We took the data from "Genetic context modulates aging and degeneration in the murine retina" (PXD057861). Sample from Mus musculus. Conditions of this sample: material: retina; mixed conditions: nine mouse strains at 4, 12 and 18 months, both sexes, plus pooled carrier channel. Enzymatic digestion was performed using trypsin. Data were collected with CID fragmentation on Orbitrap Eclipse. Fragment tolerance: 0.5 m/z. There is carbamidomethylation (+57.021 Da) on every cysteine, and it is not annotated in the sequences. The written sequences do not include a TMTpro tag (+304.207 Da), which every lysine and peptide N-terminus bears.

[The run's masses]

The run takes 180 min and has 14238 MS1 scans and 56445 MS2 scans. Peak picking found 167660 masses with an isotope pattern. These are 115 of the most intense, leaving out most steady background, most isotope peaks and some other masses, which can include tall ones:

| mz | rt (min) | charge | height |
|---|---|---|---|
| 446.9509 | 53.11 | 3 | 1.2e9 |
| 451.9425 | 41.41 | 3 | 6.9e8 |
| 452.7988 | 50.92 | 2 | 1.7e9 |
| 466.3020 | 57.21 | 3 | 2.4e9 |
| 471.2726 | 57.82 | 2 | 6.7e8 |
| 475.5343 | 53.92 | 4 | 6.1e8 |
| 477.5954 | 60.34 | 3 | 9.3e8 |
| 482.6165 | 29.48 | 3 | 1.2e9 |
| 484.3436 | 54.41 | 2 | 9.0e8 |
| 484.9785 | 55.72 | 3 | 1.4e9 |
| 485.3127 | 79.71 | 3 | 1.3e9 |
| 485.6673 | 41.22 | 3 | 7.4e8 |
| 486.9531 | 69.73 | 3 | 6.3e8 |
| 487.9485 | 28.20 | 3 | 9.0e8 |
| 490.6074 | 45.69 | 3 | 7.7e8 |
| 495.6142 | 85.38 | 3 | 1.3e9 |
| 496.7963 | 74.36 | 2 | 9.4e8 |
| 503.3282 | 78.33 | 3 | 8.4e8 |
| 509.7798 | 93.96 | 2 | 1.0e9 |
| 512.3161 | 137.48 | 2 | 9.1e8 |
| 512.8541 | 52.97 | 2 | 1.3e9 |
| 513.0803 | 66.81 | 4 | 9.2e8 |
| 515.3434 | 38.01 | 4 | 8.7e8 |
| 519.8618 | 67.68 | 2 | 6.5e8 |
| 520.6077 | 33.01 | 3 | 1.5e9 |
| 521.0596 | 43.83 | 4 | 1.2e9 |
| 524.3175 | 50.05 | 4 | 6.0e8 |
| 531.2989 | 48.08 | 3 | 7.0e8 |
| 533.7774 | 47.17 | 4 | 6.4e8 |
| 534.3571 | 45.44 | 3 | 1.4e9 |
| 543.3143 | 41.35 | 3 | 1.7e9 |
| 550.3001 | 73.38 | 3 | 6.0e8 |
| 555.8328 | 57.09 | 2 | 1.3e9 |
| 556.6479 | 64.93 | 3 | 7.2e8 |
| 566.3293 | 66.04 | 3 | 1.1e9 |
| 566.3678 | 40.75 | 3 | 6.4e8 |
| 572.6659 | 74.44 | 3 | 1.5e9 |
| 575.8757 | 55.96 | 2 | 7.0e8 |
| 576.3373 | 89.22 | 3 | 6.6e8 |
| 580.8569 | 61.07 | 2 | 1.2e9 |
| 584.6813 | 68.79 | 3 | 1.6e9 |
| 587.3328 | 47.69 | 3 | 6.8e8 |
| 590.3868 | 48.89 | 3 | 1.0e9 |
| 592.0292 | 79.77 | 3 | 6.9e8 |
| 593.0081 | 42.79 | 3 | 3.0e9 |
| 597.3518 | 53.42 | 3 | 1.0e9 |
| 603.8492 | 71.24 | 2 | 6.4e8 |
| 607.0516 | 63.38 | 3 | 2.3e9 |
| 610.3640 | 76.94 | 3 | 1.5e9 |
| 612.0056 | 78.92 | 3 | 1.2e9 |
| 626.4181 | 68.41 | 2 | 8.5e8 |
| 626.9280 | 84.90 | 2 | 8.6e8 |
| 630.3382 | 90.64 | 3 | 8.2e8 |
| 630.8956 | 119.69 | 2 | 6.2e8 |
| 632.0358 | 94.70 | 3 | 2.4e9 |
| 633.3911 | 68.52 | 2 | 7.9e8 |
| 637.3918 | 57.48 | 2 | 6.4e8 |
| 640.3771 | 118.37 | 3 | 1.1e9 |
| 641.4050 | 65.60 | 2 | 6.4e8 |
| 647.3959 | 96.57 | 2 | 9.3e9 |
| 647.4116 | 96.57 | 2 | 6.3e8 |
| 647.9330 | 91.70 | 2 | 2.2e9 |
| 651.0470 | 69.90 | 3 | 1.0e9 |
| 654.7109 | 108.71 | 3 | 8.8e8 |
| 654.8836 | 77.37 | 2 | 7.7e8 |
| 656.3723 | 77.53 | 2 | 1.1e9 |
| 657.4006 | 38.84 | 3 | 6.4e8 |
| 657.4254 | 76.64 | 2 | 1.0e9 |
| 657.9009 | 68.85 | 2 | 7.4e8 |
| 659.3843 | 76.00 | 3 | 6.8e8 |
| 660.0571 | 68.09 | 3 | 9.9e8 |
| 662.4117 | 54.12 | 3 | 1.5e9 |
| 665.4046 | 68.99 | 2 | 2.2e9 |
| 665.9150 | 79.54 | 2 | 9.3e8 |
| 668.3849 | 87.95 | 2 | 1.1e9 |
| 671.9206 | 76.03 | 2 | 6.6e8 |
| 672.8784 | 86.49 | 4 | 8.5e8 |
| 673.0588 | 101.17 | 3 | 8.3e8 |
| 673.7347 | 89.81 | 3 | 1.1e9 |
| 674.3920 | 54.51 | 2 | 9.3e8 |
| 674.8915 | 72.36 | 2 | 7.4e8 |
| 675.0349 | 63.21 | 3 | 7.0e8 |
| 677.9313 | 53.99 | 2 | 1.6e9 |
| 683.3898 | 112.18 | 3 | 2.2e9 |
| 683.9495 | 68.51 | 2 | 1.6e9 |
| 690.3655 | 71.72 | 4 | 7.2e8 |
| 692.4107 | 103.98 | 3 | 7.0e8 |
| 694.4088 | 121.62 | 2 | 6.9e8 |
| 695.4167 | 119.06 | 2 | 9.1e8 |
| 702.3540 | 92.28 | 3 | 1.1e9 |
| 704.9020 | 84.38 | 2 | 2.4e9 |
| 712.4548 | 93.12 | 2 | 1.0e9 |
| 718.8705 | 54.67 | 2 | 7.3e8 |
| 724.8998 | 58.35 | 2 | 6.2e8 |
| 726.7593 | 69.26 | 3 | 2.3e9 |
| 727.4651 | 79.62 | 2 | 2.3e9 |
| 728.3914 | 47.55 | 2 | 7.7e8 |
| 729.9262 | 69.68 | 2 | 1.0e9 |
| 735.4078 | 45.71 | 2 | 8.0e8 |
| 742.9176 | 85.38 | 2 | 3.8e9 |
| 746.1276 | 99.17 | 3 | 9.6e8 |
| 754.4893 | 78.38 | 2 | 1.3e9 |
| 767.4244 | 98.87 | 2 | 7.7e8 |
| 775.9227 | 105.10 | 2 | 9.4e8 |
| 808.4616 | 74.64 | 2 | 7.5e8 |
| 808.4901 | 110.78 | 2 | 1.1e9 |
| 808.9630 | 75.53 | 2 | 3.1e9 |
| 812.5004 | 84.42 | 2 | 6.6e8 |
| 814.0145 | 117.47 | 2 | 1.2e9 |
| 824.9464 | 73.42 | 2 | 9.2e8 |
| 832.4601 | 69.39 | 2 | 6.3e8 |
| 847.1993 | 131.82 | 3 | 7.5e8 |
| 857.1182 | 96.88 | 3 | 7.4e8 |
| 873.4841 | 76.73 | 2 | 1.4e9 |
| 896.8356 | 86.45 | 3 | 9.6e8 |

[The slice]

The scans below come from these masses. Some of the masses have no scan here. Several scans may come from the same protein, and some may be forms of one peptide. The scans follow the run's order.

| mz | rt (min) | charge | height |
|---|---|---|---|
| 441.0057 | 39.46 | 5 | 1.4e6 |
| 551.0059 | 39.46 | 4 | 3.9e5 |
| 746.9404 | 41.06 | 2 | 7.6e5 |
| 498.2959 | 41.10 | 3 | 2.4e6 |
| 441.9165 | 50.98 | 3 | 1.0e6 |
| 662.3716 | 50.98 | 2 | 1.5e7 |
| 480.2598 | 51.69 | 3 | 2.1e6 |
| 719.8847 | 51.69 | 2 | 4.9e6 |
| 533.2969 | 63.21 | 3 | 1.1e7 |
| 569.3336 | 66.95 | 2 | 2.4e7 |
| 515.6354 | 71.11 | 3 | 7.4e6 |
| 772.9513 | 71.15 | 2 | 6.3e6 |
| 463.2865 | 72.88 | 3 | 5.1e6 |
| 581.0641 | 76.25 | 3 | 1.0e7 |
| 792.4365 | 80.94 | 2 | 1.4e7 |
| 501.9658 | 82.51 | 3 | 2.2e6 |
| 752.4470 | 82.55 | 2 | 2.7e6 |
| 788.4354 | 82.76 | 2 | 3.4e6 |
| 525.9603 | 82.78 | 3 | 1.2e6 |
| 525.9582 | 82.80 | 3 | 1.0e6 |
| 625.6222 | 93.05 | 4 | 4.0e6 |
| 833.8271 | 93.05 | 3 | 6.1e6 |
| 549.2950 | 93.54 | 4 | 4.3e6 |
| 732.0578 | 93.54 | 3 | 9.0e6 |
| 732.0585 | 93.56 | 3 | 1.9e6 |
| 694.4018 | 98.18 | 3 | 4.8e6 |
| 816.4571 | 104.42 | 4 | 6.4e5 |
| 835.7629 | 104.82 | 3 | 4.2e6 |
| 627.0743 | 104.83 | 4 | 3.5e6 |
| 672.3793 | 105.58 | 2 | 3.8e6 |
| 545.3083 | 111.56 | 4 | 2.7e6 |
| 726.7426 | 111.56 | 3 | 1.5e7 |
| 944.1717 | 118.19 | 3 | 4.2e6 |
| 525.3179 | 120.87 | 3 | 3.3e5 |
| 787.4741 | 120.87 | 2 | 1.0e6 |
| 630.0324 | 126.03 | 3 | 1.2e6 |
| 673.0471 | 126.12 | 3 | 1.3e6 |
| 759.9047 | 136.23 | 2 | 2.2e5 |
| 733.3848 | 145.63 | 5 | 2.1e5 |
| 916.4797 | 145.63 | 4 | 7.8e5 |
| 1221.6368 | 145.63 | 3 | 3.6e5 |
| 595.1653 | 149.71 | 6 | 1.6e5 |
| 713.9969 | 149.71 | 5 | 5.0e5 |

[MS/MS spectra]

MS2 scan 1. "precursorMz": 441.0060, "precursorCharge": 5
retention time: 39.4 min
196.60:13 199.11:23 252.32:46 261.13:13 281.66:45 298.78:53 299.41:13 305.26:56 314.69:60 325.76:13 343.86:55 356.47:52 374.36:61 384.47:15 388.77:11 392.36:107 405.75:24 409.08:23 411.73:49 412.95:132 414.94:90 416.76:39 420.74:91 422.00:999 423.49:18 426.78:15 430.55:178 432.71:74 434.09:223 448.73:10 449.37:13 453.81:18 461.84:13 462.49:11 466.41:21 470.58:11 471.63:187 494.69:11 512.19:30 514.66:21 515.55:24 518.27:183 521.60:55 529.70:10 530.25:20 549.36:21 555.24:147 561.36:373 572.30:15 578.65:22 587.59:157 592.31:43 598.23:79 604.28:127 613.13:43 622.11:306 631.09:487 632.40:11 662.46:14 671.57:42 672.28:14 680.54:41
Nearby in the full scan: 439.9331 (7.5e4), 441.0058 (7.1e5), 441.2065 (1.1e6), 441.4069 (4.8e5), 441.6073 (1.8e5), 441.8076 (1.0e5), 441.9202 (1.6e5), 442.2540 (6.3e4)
Labelled peaks: {"422.00": "y6 2+", "631.09": "b9 2+", "561.36": "y14 3+", "622.11": "b9-H2O 2+ or a3", "518.27": "y13 3+", "587.59": "b8 2+", "604.28": "y15 3+", "392.36": "b1", "680.54": "b10 2+"}
Candidates, best first: {"SEEAHAEDSVMDHHFR": "very strong, 99%"}

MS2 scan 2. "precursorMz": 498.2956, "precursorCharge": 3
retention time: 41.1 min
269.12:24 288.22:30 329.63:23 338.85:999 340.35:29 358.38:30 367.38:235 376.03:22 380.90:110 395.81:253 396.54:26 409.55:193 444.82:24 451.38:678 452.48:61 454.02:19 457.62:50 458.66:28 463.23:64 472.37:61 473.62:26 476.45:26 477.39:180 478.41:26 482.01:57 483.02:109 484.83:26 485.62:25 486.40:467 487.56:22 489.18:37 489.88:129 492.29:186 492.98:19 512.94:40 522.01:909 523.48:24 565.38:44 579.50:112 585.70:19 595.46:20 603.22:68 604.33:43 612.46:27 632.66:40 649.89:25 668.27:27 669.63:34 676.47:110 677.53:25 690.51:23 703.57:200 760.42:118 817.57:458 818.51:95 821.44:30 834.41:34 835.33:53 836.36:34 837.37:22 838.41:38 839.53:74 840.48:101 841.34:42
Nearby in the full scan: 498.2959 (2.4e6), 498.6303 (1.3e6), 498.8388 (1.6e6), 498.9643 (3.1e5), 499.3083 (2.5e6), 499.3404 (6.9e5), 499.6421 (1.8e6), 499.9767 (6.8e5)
Labelled peaks: {"338.85": "y4 2+", "522.01": "b11 2+", "451.38": "y1", "486.40": "b10 2+", "817.57": "b8", "395.81": "y6 2+", "367.38": "y5 2+", "703.57": "b6", "409.55": "b8 2+", "492.29": "precursor-H2O 3+", "477.39": "b10-H2O 2+", "760.42": "b7", "579.50": "y3", "676.47": "y4", "380.90": "b7 2+", "818.51": "b8 isotope", "472.37": "b3-H2O", "452.48": "y1 isotope", "677.53": "y4 isotope"}
Candidates, best first: {"AGGGGVGGPGAK": "very strong, 99%"}

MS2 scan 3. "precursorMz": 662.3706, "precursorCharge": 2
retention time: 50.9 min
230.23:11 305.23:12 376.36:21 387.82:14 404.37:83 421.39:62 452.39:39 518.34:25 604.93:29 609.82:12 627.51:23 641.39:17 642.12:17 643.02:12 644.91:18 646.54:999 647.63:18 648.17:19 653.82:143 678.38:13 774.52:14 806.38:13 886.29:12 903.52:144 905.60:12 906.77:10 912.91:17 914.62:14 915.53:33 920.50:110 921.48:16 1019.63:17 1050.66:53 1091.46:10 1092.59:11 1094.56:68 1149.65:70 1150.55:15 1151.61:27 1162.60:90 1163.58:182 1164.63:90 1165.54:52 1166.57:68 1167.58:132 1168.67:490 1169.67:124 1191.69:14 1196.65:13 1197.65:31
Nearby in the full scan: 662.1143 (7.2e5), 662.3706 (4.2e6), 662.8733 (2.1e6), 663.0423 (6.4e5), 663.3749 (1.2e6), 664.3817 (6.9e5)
Labelled peaks: {"646.54": "b3", "903.52": "b5", "920.50": "y7", "404.37": "b1", "1149.65": "b7", "421.39": "y3", "1050.66": "b6", "518.34": "b2", "376.36": "a1", "647.63": "b3 isotope", "921.48": "y7 isotope", "1150.55": "b7 isotope", "774.52": "b4"}
Candidates, best first: {"VNQQEFVR": "very strong, 99%"}

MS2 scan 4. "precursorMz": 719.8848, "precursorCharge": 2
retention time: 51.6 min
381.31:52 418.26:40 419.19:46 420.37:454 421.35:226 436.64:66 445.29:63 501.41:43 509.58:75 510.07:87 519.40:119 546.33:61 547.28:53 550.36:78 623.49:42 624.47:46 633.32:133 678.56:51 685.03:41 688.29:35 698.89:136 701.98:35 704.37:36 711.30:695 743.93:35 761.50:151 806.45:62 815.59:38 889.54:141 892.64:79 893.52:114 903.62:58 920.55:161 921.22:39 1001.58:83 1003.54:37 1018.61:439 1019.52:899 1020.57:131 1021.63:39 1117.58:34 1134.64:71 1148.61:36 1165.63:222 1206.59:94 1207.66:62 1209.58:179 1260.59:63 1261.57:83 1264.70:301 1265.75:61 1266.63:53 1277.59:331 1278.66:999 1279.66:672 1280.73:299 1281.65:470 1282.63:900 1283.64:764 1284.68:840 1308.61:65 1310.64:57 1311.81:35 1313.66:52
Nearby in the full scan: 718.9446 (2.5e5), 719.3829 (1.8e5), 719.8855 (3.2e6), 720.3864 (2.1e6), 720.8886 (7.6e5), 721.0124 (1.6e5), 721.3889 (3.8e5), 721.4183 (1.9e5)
Against scan 3, this peptide measures about 115.03 Da heavier. Recurring here: scan 3's y3 and y7. Shifted by that mass: scan 3's b1 to 519.40 (b2 here), b2 to 633.32 (b3 here), b3 to 761.50 (b4 here), b4 to 889.54 (b5 here), b5 to 1018.61 (b6 here).
Labelled peaks: {"1019.52": "y8", "711.30": "precursor-H2O 2+", "420.37": "b1", "1018.61": "b6", "1264.70": "b8", "421.35": "y3", "1165.63": "b7", "920.55": "y7", "761.50": "b4", "889.54": "b5", "633.32": "b3", "1020.57": "y8 isotope", "519.40": "b2", "1001.58": "b6-NH3 or y8-H2O", "550.36": "y4", "806.45": "y6", "1265.75": "b8 isotope", "678.56": "y5", "501.41": "b2-H2O", "1148.61": "b7-NH3"}
Candidates, best first: {"DVNQQEFVR": "very strong, 99%"}

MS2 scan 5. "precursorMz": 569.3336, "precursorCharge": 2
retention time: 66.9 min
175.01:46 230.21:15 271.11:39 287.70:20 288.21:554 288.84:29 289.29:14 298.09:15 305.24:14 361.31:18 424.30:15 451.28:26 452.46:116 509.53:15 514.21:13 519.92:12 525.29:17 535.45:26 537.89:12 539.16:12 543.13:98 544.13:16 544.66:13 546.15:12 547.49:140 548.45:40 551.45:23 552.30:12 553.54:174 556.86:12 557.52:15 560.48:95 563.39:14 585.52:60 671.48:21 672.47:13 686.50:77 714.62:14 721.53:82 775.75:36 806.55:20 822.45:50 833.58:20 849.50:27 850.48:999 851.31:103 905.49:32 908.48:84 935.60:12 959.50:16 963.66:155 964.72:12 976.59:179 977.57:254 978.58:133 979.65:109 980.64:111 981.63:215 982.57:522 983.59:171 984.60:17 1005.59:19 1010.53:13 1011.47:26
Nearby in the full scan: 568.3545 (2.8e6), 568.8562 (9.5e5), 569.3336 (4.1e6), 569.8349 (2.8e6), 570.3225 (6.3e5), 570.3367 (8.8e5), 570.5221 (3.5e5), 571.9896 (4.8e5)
Labelled peaks: {"850.48": "b5", "288.21": "y2", "553.54": "b2", "963.66": "b6", "452.46": "b1", "851.31": "b5 isotope", "560.48": "precursor-H2O 2+", "721.53": "b4", "686.50": "y6", "585.52": "y5", "175.01": "y1", "535.45": "b2-H2O", "833.58": "b5-NH3", "964.72": "b6 isotope"}
Candidates, best first: {"FTPAELR": "strong, 95%"}

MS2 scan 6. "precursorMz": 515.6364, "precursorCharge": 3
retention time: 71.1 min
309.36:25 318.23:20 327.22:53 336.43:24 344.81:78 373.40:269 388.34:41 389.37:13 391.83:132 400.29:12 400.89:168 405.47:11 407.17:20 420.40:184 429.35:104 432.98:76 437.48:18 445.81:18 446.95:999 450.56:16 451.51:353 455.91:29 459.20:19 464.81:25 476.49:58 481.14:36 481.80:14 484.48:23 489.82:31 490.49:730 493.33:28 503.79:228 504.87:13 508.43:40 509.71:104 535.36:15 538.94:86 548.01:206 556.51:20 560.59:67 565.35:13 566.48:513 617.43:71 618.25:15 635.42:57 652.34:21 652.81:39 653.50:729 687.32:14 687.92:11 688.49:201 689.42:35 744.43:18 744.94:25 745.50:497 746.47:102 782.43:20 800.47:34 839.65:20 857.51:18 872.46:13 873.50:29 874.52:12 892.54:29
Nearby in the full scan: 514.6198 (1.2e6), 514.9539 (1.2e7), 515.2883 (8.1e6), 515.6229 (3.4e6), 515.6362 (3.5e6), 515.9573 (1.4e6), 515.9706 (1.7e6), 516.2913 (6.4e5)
Labelled peaks: {"446.95": "b7 2+", "490.49": "b8 2+", "653.50": "y3", "566.48": "y2", "745.50": "b6", "451.51": "y1", "373.40": "b6 2+", "548.01": "b9 2+", "688.49": "b5", "420.40": "y5-H2O 2+", "400.89": "y4 2+", "429.35": "y5 2+ or b2-H2O", "509.71": "precursor-H2O 3+", "746.47": "b6 isotope", "538.94": "b9-H2O 2+", "344.81": "b5 2+", "617.43": "b4", "560.59": "b3", "635.42": "y3-H2O", "689.42": "b5 isotope", "800.47": "y4", "892.54": "b7", "493.33": "y7 2+", "464.81": "y6 2+", "618.25": "b4 isotope"}
Candidates, best first: {"AALGAGFSDK": "very strong, 99%"}

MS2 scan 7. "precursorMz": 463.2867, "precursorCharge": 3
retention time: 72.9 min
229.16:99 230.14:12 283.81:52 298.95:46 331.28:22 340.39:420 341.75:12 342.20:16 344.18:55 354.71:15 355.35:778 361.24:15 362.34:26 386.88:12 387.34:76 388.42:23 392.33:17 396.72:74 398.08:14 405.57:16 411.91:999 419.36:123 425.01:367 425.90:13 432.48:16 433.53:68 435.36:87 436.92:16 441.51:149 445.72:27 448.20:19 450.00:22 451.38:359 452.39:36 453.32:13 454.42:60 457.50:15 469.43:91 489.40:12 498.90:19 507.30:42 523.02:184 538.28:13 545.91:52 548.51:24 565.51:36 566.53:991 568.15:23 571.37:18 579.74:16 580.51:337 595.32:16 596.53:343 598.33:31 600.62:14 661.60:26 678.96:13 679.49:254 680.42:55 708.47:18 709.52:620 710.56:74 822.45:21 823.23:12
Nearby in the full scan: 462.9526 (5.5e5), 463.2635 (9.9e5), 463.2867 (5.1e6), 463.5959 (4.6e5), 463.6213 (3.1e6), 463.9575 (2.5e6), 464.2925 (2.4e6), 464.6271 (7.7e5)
Labelled peaks: {"411.91": "b5 2+", "566.53": "y2", "355.35": "b4 2+", "709.52": "b4", "340.39": "y3 2+", "451.38": "y1", "596.53": "b3", "679.49": "y3", "710.56": "b4 isotope", "680.42": "y3 isotope", "283.81": "y2 2+", "661.60": "y3-H2O", "548.51": "y2-H2O", "822.45": "b5"}
Candidates, best first: {"FSGLIDK": "weak, 60%", "FSGLDIK": "very weak, 15%"}
Two adjacent residues could be the other way round.

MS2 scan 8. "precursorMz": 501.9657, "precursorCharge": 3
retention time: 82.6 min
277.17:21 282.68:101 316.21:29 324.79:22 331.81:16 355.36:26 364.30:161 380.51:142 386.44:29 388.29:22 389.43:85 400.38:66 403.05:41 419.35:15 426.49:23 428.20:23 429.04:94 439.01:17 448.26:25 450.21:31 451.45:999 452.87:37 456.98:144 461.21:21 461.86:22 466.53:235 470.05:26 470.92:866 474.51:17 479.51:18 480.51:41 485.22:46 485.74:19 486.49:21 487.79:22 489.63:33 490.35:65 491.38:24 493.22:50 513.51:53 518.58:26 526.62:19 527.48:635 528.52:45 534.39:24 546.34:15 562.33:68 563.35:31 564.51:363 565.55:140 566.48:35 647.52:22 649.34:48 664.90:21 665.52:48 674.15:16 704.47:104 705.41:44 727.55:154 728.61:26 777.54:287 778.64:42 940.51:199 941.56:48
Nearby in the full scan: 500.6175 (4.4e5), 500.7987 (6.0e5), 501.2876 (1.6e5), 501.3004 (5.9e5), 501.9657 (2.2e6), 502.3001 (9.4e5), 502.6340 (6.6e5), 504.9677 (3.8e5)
Labelled peaks: {"451.45": "y1", "470.92": "b5 2+", "527.48": "b6 2+", "564.51": "y2", "777.54": "b4", "940.51": "b5", "364.30": "y3 2+", "727.55": "y3", "380.51": "b4-H2O 2+", "565.55": "y2 isotope", "282.68": "y2 2+", "389.43": "b4 2+", "562.33": "b2", "941.56": "b5 isotope", "649.34": "b3", "778.64": "b4 isotope", "563.35": "b2 isotope", "728.61": "y3 isotope", "534.39": "a2"}
Candidates, best first: {"WASQYLK": "very strong, 99%"}

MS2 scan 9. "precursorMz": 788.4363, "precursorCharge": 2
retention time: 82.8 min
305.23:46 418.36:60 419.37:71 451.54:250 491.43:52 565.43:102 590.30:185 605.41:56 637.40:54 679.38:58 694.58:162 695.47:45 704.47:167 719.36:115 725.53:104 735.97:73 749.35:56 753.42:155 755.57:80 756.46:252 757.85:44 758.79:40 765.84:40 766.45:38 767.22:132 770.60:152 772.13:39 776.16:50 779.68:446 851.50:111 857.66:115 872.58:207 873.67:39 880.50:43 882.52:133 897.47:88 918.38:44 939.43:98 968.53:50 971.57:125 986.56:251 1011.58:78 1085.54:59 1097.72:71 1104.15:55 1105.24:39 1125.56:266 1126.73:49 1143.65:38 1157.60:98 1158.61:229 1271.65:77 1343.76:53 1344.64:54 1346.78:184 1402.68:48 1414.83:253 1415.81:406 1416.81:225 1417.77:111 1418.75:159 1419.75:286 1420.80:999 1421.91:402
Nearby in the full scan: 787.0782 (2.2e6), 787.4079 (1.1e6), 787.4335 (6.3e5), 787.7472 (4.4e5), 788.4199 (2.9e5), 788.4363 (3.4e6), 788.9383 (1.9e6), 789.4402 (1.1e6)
Labelled peaks: {"779.68": "precursor-H2O 2+", "1125.56": "b7", "986.56": "y5", "451.54": "y1", "1158.61": "y7", "590.30": "b3", "694.58": "y3", "882.52": "b5", "857.66": "y4", "719.36": "b4", "939.43": "b6", "418.36": "b1", "637.40": "y2", "968.53": "y5-H2O", "1126.73": "b7 isotope", "695.47": "y3 isotope"}
Candidates, best first: {"LGDEYGWK": "very strong, 99%"}

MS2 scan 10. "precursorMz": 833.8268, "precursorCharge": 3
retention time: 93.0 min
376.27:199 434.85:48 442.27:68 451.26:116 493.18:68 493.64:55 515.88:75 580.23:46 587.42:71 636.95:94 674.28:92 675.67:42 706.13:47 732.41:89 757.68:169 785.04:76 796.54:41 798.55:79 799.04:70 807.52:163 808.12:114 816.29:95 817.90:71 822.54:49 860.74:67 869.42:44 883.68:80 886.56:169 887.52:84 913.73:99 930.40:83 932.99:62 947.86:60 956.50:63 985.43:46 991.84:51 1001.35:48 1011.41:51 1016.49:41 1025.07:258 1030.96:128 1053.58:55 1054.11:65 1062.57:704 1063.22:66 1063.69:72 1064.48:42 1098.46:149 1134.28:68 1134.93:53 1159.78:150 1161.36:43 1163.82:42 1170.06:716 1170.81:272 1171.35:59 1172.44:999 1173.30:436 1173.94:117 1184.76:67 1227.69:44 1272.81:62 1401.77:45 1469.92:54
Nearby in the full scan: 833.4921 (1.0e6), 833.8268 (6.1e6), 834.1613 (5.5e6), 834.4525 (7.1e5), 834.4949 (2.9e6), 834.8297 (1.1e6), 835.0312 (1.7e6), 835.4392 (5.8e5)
Labelled peaks: {"1062.57": "y13 2+", "1025.07": "b13 2+", "376.27": "b1", "886.56": "b6", "807.52": "y8 2+", "1159.78": "y4", "1098.46": "b8", "1030.96": "y3", "451.26": "y1", "913.73": "y10 2+", "636.95": "y5 2+", "674.28": "b4", "887.52": "b6 isotope", "883.68": "y2", "515.88": "y3 2+", "587.42": "b3", "1272.81": "y5", "1469.92": "b11", "985.43": "b7", "1401.77": "y6", "1227.69": "b9", "869.42": "b6-NH3"}
Candidates, best first: {"APNSPDVLEIEFKK": "very strong, 99%"}

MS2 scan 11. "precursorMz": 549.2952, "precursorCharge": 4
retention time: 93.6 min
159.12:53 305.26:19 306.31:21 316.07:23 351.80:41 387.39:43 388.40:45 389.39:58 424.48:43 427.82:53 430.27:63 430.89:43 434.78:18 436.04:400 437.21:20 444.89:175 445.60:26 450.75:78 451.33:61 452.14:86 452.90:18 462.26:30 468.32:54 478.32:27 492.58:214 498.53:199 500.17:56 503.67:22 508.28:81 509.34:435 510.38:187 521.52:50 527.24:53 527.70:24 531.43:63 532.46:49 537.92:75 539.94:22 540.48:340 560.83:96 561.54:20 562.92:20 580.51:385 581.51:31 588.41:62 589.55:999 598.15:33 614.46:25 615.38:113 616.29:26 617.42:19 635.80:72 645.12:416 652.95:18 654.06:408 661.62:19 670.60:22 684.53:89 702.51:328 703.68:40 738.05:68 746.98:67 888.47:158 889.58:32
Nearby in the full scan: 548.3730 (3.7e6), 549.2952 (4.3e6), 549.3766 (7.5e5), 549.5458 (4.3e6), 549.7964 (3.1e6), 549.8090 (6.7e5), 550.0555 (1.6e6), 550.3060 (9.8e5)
Labelled peaks: {"589.55": "y8 2+", "509.34": "b5 2+", "654.06": "y9 2+", "580.51": "y8-H2O 2+", "702.51": "b3", "498.53": "y10 3+", "444.89": "b4 2+", "888.47": "b4", "615.38": "b2", "560.83": "y7 2+", "684.53": "b3-H2O", "508.28": "y2", "537.92": "b6 2+", "746.98": "y10 2+", "588.41": "b7 2+", "451.33": "y1", "468.32": "b1", "159.12": "imm(W)", "703.68": "b3 isotope", "889.58": "b4 isotope", "616.29": "b2 isotope"}
Candidates, best first: {"YFSWEGTFQHVGK": "very strong, 99%"}

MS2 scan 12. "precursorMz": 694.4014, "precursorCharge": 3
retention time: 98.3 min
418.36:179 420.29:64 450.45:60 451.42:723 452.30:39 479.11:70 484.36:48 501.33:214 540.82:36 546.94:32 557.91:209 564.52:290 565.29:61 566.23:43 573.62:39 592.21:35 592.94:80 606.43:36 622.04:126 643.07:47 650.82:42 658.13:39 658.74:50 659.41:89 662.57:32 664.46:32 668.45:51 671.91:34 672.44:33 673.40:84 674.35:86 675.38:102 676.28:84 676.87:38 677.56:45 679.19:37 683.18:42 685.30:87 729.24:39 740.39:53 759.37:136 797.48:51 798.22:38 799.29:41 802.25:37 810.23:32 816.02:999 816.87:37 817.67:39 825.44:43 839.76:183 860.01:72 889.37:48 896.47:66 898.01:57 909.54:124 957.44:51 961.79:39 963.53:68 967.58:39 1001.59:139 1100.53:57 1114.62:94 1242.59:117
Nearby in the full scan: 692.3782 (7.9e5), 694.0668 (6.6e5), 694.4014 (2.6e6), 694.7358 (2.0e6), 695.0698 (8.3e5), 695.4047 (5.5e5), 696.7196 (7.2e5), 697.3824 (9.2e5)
Labelled peaks: {"816.02": "b11 2+", "451.42": "y1", "564.52": "y2", "501.33": "b6 2+", "557.91": "b7 2+", "839.76": "y4", "418.36": "b1", "1001.59": "b6", "759.37": "b10 2+", "622.04": "b8 2+", "1242.59": "b8", "1114.62": "b7", "420.29": "y4 2+", "484.36": "y5 2+", "967.58": "y5", "452.30": "y1 isotope", "662.57": "y8 2+"}
Candidates, best first: {"IPNENELQFQIK": "very strong, 99%"}

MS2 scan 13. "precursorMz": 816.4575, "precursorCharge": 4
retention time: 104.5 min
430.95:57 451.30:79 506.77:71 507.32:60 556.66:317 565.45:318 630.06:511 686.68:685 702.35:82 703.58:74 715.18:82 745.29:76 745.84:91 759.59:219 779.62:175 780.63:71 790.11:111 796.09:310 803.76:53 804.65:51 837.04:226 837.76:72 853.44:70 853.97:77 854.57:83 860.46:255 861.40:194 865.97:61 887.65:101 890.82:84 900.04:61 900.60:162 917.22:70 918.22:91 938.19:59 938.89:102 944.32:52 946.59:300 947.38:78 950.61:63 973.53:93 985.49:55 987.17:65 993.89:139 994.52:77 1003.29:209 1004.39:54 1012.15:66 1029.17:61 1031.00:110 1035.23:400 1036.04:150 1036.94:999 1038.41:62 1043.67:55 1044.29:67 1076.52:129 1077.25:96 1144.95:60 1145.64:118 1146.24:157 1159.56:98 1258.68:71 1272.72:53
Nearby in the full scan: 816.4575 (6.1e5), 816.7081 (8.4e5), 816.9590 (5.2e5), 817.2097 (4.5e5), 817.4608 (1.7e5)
Labelled peaks: {"686.68": "b7 2+", "630.06": "b6 2+ or y9 2+", "565.45": "y2", "556.66": "b5 2+", "796.09": "y13 2+", "946.59": "y15 2+", "860.46": "y5", "837.04": "b9 2+ or y21-H2O 3+", "759.59": "y4", "1003.29": "y16 2+ or b13 2+", "779.62": "b8 2+", "1076.52": "y17 2+", "1145.64": "b16 2+", "887.65": "b10 2+", "1159.56": "y8", "973.53": "y6", "745.84": "y12 2+", "702.35": "y3", "451.30": "y1", "853.44": "y14 2+", "430.95": "y5 2+"}
Candidates, best first: {"KFGAVFLWDTGSSVGEITGHNK": "very strong, 99%"}

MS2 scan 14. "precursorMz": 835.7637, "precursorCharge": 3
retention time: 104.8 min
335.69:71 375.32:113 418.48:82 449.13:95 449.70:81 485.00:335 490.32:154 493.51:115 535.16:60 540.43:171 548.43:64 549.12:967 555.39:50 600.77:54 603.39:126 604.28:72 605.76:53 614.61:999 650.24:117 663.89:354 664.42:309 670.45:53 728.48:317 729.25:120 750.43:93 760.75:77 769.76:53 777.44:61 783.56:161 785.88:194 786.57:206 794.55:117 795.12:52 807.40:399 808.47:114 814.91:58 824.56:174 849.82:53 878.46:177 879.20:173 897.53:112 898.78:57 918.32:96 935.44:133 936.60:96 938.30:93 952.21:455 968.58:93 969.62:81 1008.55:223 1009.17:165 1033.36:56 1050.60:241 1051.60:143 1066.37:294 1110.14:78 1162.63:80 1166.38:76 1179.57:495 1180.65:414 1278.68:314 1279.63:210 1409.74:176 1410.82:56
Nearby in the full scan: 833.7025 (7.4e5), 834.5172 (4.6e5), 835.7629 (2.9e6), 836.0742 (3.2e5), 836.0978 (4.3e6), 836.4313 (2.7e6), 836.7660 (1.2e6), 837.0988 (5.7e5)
Labelled peaks: {"614.61": "b8 2+", "549.12": "b7 2+", "1179.57": "y10", "952.21": "b14 2+", "1180.65": "y10 isotope", "807.40": "y7", "663.89": "b9 2+", "485.00": "b6 2+", "728.48": "b10 2+", "1278.68": "y11", "1066.37": "b16 2+", "1050.60": "y9", "1008.55": "b15 2+", "1279.63": "y11 isotope", "785.88": "b11 2+", "878.46": "b13 2+", "1409.74": "y12", "783.56": "b4", "490.32": "y4", "1051.60": "y9 isotope", "935.44": "y8", "603.39": "y5", "808.47": "y7 isotope", "375.32": "y3", "897.53": "b5", "936.60": "y8 isotope", "918.32": "y16 2+", "750.43": "y6", "968.58": "b6", "418.48": "b1", "1162.63": "y10-NH3", "1166.38": "b18 2+", "335.69": "b3 2+", "1410.82": "y12 isotope", "670.45": "b3", "769.76": "y13 2+", "555.39": "b2"}
Candidates, best first: {"LHDINAQMVEDQGFLDSLR": "very strong, 99%"}

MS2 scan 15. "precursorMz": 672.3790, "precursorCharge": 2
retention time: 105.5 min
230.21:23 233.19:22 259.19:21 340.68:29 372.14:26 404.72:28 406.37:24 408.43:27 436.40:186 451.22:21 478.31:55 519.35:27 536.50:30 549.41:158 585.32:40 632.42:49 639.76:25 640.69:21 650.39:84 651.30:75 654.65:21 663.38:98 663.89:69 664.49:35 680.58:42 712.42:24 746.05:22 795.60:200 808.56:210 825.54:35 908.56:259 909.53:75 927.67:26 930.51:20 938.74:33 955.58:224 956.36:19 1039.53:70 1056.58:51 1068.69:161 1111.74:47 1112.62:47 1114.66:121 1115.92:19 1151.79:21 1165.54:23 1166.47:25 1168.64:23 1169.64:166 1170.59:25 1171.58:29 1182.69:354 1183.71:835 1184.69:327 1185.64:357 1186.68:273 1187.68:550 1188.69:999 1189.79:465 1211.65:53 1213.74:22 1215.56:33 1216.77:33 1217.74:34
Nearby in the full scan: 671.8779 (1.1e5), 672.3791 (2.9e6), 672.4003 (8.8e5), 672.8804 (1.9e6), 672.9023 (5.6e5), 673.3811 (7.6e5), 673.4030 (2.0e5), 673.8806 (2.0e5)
Labelled peaks: {"908.56": "y7", "955.58": "b5", "808.56": "b4", "795.60": "y6", "436.40": "b1", "1169.64": "b7", "1068.69": "b6", "549.41": "b2", "663.38": "precursor-H2O 2+", "909.53": "y7 isotope", "680.58": "b3", "536.50": "y4", "519.35": "y4-NH3", "408.43": "a1", "927.67": "a5", "1170.59": "b7 isotope", "1151.79": "b7-H2O", "259.19": "y2-NH3"}
Candidates, best first: {"MIMQFITR": "very strong, 99%"}

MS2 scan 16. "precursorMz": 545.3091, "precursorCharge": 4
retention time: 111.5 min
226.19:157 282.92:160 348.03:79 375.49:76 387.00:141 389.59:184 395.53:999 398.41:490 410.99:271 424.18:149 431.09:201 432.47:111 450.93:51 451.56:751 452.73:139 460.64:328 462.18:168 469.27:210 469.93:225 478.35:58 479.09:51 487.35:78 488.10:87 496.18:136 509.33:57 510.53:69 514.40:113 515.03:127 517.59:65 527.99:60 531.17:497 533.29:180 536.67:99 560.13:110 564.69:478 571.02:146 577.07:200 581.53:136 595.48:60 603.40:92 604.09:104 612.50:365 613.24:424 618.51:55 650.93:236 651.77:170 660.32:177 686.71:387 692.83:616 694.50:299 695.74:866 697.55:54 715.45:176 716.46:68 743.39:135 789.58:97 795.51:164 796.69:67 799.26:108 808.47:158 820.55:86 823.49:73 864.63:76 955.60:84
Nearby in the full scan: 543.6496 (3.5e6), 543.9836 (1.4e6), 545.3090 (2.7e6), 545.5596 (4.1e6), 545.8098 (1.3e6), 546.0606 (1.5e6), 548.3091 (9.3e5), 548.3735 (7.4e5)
Labelled peaks: {"395.53": "y4 2+", "695.74": "b9 2+", "451.56": "y1", "692.83": "y9 2+ or y3", "531.17": "y7 2+", "564.69": "y2", "686.71": "b9-H2O 2+", "612.50": "y8 2+", "694.50": "b3", "431.09": "y5 2+", "660.32": "b8 2+", "795.51": "b4", "282.92": "y2 2+", "452.73": "y1 isotope", "581.53": "b2", "743.39": "y10 2+", "560.13": "b6 2+", "789.58": "y4", "955.60": "b5", "796.69": "b4 isotope"}
Candidates, best first: {"FELTCYSLAPQIK": "very strong, 99%"}

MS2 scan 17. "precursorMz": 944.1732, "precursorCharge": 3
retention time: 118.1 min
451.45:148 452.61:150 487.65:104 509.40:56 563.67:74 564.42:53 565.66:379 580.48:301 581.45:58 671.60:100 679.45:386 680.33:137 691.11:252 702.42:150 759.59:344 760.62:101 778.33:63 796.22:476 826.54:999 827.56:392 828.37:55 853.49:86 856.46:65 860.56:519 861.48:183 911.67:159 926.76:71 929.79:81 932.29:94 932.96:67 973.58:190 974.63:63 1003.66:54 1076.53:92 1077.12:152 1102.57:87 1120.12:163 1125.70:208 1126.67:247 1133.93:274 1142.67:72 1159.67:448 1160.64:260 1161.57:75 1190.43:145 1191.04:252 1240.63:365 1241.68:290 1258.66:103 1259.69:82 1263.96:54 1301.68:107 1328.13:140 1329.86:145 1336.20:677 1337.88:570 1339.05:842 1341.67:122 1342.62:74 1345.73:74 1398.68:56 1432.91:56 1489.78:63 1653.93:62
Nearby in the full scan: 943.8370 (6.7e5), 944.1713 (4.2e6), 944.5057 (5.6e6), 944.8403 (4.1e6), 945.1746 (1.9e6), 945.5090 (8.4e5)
Compared with scan 13, the neutral mass is about 432.30 Da lighter. Shared peaks include that scan's y3, y4, y5, y6, y8, y13 2+, y14 2+ and y17 2+. Moved by the same mass, divided by the ion's charge: scan 13's b10 2+ to 671.60 (b9 2+ here), b16 2+ to 929.79 (b15 2+ here).
Labelled peaks: {"826.54": "b5", "860.56": "y5", "796.22": "y13 2+", "1159.67": "y8", "827.56": "b5 isotope", "679.45": "b4", "1240.63": "b8", "759.59": "y4", "580.48": "b3 or y8 2+", "1241.68": "b8 isotope", "1133.93": "b19 2+", "1160.64": "y8 isotope", "691.11": "b10-H2O 2+", "1191.04": "b20 2+", "1125.70": "b7", "973.58": "y6", "861.48": "y5 isotope", "911.67": "a6", "702.42": "y3", "451.45": "y1", "680.33": "b4 isotope", "1341.67": "b9", "1258.66": "y9", "760.62": "y4 isotope", "671.60": "b9 2+", "1076.53": "y17 2+", "1102.57": "y7", "853.49": "y14 2+", "1259.69": "y9 isotope", "929.79": "b15 2+", "1342.62": "b9 isotope", "1345.73": "y10", "1142.67": "y8-NH3", "1489.78": "y12", "974.63": "y6 isotope", "1653.93": "b13-H2O", "1432.91": "y11", "509.40": "b2", "1398.68": "b10"}
Candidates, best first: {"FGAVFLWDTGSSVGEITGHNK": "very strong, 99%"}

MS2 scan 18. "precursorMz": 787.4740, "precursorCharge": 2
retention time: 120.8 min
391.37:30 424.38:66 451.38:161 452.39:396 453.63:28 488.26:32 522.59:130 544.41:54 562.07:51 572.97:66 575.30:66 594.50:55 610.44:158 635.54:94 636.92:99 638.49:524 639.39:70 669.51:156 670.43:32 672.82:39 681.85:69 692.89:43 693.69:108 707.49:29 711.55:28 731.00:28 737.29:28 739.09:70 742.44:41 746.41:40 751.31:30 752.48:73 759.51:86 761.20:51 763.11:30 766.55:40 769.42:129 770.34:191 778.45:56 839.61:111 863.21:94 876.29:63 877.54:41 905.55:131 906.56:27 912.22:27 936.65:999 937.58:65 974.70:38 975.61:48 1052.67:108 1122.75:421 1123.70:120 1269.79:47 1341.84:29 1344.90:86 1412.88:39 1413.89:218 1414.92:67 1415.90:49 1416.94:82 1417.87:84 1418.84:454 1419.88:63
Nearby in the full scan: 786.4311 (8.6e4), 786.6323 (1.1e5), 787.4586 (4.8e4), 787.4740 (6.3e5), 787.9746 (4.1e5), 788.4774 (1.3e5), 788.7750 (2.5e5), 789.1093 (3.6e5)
Labelled peaks: {"936.65": "y6", "638.49": "b2", "1122.75": "y7", "452.39": "b1", "451.38": "y1", "610.44": "a2", "669.51": "y3", "905.55": "b5", "522.59": "y2", "839.61": "y5", "1052.67": "b6", "639.39": "b2 isotope", "424.38": "a1", "937.58": "y6 isotope", "562.07": "y7 2+", "670.43": "y3 isotope", "707.49": "a3", "906.56": "b5 isotope"}
Candidates, best first: {"FWPGLFAK": "very strong, 99%"}

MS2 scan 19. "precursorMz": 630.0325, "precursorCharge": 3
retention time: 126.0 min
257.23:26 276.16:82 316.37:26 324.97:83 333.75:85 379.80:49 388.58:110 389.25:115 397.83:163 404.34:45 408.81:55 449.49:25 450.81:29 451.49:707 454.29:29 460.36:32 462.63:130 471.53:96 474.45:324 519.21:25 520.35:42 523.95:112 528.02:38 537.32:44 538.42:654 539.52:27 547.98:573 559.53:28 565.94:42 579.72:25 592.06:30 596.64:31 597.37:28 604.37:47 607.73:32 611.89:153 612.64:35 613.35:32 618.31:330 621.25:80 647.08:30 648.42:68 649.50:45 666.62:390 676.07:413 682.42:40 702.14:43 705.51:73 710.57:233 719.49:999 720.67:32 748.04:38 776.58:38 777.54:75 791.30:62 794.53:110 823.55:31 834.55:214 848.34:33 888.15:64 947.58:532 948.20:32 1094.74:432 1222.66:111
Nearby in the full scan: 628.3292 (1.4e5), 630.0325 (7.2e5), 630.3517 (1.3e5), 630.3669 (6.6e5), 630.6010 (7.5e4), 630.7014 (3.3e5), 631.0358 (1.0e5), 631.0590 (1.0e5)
Labelled peaks: {"719.49": "b9 2+", "451.49": "y1", "538.42": "y2", "547.98": "b6 2+", "947.58": "b5", "1094.74": "b6", "676.07": "b8 2+", "666.62": "y3", "474.45": "b5 2+", "710.57": "b9-H2O 2+", "834.55": "b4", "397.83": "y4 2+", "611.89": "b7 2+", "1222.66": "b7", "794.53": "y4", "471.53": "y5 2+", "333.75": "y3 2+", "777.54": "y4-NH3", "705.51": "b3", "648.42": "y3-H2O", "604.37": "b2", "520.35": "y2-H2O", "776.58": "y4-H2O", "528.02": "y6 2+", "539.52": "y2 isotope"}
Candidates, best first: {"WLTELFQQSK": "very strong, 99%"}

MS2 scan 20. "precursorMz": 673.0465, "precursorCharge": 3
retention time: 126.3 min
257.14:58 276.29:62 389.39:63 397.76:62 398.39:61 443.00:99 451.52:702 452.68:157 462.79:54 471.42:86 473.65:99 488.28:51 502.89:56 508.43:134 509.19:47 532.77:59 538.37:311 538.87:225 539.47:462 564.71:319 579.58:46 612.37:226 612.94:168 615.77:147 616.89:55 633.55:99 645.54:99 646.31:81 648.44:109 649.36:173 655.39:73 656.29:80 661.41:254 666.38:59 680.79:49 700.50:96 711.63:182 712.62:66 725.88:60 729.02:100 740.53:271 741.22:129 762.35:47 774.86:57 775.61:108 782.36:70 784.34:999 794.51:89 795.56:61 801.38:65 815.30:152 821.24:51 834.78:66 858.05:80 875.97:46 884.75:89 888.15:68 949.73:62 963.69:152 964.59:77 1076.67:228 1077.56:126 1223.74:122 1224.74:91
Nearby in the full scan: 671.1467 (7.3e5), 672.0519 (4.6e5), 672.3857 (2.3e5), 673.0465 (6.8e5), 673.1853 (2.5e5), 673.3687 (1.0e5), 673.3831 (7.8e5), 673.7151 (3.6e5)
Compared with scan 19, the neutral mass is about 129.04 Da heavier. The peaks in common include that scan's y1, y2, y3, y4, y4 2+ and y5 2+. Moved by the same mass, divided by the ion's charge: scan 19's b4 to 963.69 (b5 here), b5 to 1076.67 (b6 here), b5 2+ to 538.87 (b6 2+ here), b6 to 1223.74 (b7 here), b6 2+ to 612.37 (b7 2+ here).
Labelled peaks: {"784.34": "b10 2+", "451.52": "y1", "538.37": "y2", "740.53": "b9 2+", "1076.67": "b6", "612.37": "b7 2+", "538.87": "b6 2+", "649.36": "y3-NH3", "452.68": "y1 isotope", "963.69": "b5", "1077.56": "b6 isotope", "1223.74": "b7", "648.44": "y3-H2O", "1224.74": "b7 isotope", "794.51": "y4", "471.42": "y5 2+", "964.59": "b5 isotope", "397.76": "y4 2+", "666.38": "y3"}
Candidates, best first: {"EWLTELFQQSK": "very strong, 99%"}

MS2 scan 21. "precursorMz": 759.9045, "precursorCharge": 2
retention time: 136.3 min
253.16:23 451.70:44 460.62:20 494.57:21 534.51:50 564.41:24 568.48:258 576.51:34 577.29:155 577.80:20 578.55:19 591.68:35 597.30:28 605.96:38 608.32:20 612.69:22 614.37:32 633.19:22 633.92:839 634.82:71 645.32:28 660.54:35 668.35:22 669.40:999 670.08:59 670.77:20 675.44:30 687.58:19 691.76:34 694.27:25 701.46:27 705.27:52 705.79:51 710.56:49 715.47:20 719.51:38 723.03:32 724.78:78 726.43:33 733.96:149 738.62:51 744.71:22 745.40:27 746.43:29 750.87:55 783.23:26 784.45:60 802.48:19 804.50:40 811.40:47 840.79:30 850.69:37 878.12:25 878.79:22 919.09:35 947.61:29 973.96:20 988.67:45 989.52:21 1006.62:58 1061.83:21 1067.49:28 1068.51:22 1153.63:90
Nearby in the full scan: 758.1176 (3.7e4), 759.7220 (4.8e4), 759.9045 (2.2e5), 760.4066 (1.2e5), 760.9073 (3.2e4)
Labelled peaks: {"1153.63": "b8", "1006.62": "b7", "988.67": "b7-H2O", "804.50": "b5", "576.51": "b3", "253.16": "y2", "989.52": "b7-H2O isotope", "715.47": "y6"}
Candidates, best first: {"ALSDIDSFIAY": "strong, 90%"}

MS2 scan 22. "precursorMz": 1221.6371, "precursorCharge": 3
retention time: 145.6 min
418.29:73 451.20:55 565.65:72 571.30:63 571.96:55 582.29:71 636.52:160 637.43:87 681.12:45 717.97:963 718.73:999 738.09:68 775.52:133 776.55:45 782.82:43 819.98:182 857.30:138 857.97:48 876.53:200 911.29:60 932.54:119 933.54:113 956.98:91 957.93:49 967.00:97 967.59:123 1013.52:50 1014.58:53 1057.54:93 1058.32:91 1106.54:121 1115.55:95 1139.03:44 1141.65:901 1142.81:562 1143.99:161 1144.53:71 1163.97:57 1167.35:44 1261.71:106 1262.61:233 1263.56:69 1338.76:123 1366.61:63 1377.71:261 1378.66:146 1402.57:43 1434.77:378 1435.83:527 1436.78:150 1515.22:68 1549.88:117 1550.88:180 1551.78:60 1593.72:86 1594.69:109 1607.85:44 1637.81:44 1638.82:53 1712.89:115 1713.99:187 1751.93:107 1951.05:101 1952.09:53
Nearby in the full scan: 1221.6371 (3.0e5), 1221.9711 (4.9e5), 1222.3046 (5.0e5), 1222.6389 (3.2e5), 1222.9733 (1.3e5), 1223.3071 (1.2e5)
Labelled peaks: {"717.97": "y10 2+", "1141.65": "y7", "1142.81": "y7 isotope", "1434.77": "y10", "1377.71": "b10", "1262.61": "b9", "636.52": "b3", "1378.66": "b10 isotope", "857.30": "y12 2+", "775.52": "y11 2+", "1106.54": "b17-H2O 2+ or b17-NH3 2+", "932.54": "b6", "1549.88": "y11", "1712.89": "y12", "1261.71": "b20 2+", "1951.05": "b15", "967.00": "b15-H2O 2+", "1115.55": "b17 2+", "1057.54": "b16 2+", "956.98": "y14 2+", "637.43": "b3 isotope", "418.29": "b1", "582.29": "y2", "1263.56": "b9 isotope", "571.30": "y7 2+", "451.20": "y1", "1952.09": "b15 isotope", "1638.82": "b12 isotope", "1013.52": "y15 2+", "1637.81": "b12"}
Candidates, best first: {"LFAPAQSQDDPYLSIYDPPVPDFTVMK": "very strong, 99%"}

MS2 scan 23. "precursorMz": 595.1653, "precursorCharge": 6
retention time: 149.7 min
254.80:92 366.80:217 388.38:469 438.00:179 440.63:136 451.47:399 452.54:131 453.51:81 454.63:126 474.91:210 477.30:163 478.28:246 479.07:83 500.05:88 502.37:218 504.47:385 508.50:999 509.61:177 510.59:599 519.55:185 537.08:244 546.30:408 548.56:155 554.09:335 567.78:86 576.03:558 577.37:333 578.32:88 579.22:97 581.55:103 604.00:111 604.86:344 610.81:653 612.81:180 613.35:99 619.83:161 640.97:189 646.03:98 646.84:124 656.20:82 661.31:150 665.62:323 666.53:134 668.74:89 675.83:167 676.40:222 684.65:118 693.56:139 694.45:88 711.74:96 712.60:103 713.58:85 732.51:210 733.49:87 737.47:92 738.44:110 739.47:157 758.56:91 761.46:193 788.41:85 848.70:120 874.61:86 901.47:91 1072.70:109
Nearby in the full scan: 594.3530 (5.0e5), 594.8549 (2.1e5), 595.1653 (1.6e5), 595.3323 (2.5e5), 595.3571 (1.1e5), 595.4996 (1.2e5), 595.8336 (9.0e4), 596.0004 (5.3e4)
Labelled peaks: {"508.50": "y2", "576.03": "b8 2+", "546.30": "b2", "451.47": "y1", "504.47": "y8 2+", "554.09": "y9 2+", "732.51": "b4", "509.61": "y2 isotope", "661.31": "b3", "452.54": "y1 isotope", "1072.70": "y18 2+", "733.49": "b4 isotope"}
Candidates, best first: {"LQDAFSALGQSCLLELPQIAVVGGQSAGK": "strong, 90%"}

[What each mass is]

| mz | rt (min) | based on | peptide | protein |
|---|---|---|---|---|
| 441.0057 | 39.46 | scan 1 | SEEAHAEDSVMDHHFR | Serbp1 |
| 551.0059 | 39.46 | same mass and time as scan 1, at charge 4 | SEEAHAEDSVMDHHFR | Serbp1 |
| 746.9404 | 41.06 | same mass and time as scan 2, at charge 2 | AGGGGVGGPGAK | Serbp1 |
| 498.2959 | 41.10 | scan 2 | AGGGGVGGPGAK | Serbp1 |
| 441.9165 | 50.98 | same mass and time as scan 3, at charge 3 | VNQQEFVR | Rps19 |
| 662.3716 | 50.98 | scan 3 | VNQQEFVR | Rps19 |
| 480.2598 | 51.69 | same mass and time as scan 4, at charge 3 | DVNQQEFVR | Rps19 |
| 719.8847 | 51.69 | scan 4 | DVNQQEFVR | Rps19 |
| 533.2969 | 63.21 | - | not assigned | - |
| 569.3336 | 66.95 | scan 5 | FTPAELR | Pgrmc1 |
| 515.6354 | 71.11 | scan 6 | AALGAGFSDK | Hadhb |
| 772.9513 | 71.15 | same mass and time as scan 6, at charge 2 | AALGAGFSDK | Hadhb |
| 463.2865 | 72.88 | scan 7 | FSGLIDK (uncertain) | - |
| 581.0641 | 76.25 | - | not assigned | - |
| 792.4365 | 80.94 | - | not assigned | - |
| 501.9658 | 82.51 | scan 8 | WASQYLK | Erp29 |
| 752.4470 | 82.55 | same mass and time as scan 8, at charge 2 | WASQYLK | Erp29 |
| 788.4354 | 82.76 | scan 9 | LGDEYGWK | Tm9sf3 |
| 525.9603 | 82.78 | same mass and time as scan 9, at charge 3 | LGDEYGWK | Tm9sf3 |
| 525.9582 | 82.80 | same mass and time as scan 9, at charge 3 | LGDEYGWK | Tm9sf3 |
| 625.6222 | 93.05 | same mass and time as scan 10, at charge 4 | APNSPDVLEIEFKK | Ass1 |
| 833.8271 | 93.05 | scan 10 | APNSPDVLEIEFKK | Ass1 |
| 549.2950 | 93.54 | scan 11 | YFSWEGTFQHVGK | Eef1g |
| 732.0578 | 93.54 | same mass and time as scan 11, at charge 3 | YFSWEGTFQHVGK | Eef1g |
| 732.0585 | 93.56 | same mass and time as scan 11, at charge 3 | YFSWEGTFQHVGK | Eef1g |
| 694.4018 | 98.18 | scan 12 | IPNENELQFQIK | Ap2b1 |
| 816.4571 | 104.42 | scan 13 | KFGAVFLWDTGSSVGEITGHNK | Wdr1 |
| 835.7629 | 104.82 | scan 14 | LHDINAQMVEDQGFLDSLR | Ap2b1 |
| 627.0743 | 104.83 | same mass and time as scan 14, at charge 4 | LHDINAQMVEDQGFLDSLR | Ap2b1 |
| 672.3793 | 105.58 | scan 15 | MIMQFITR | Dnm3 |
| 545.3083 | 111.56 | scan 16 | FELTCYSLAPQIK | Ass1 |
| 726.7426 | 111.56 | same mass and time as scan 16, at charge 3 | FELTCYSLAPQIK | Ass1 |
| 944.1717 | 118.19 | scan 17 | FGAVFLWDTGSSVGEITGHNK | Wdr1 |
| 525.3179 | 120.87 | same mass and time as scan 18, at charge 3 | FWPGLFAK | Rplp1 |
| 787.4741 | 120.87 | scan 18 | FWPGLFAK | Rplp1 |
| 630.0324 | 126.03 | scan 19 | WLTELFQQSK | Eif4g2 |
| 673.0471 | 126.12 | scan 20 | EWLTELFQQSK | Eif4g2 |
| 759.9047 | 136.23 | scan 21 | ALSDIDSFIAY | Xpo5 |
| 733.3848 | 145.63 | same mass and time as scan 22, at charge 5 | LFAPAQSQDDPYLSIYDPPVPDFTVMK | Mpi |
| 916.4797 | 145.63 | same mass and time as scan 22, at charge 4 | LFAPAQSQDDPYLSIYDPPVPDFTVMK | Mpi |
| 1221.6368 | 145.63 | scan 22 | LFAPAQSQDDPYLSIYDPPVPDFTVMK | Mpi |
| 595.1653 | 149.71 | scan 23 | LQDAFSALGQSCLLELPQIAVVGGQSAGK | Dnm3 |
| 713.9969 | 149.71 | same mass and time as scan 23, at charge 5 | LQDAFSALGQSCLLELPQIAVVGGQSAGK | Dnm3 |

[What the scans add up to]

- Scans 1 and 2: 2 peptides of SERPINE1 mRNA-binding protein 1 (Serbp1, Q9CY58). These scans cover residues 41-52 and 329-344 of its 407 residues.
- Scans 3 and 4: 2 peptides of Small ribosomal subunit protein eS19 (Rps19, Q9CZX8). These scans cover residues 8-16 of its 145 residues.
- Scans 10 and 16: 2 peptides of Argininosuccinate synthase (Ass1, P16460). These scans cover residues 128-140 and 216-229 of its 412 residues.
- Scans 12 and 14: 2 peptides of AP-2 complex subunit beta (Ap2b1, Q9DBG3). These scans cover residues 148-166 and 844-855 of its 937 residues.
- Scans 13 and 17: 2 peptides of WD repeat-containing protein 1 (Wdr1, O88342). These scans cover residues 126-147 of its 606 residues.
- Scans 15 and 23: 2 peptides of Dynamin-3 (Dnm3, Q8BZ98). These scans cover residues 16-44 and 159-166 of its 863 residues.
- Scans 19 and 20: 2 peptides of Eukaryotic translation initiation factor 4 gamma 2 (Eif4g2, Q62448). These scans cover residues 687-697 of its 906 residues.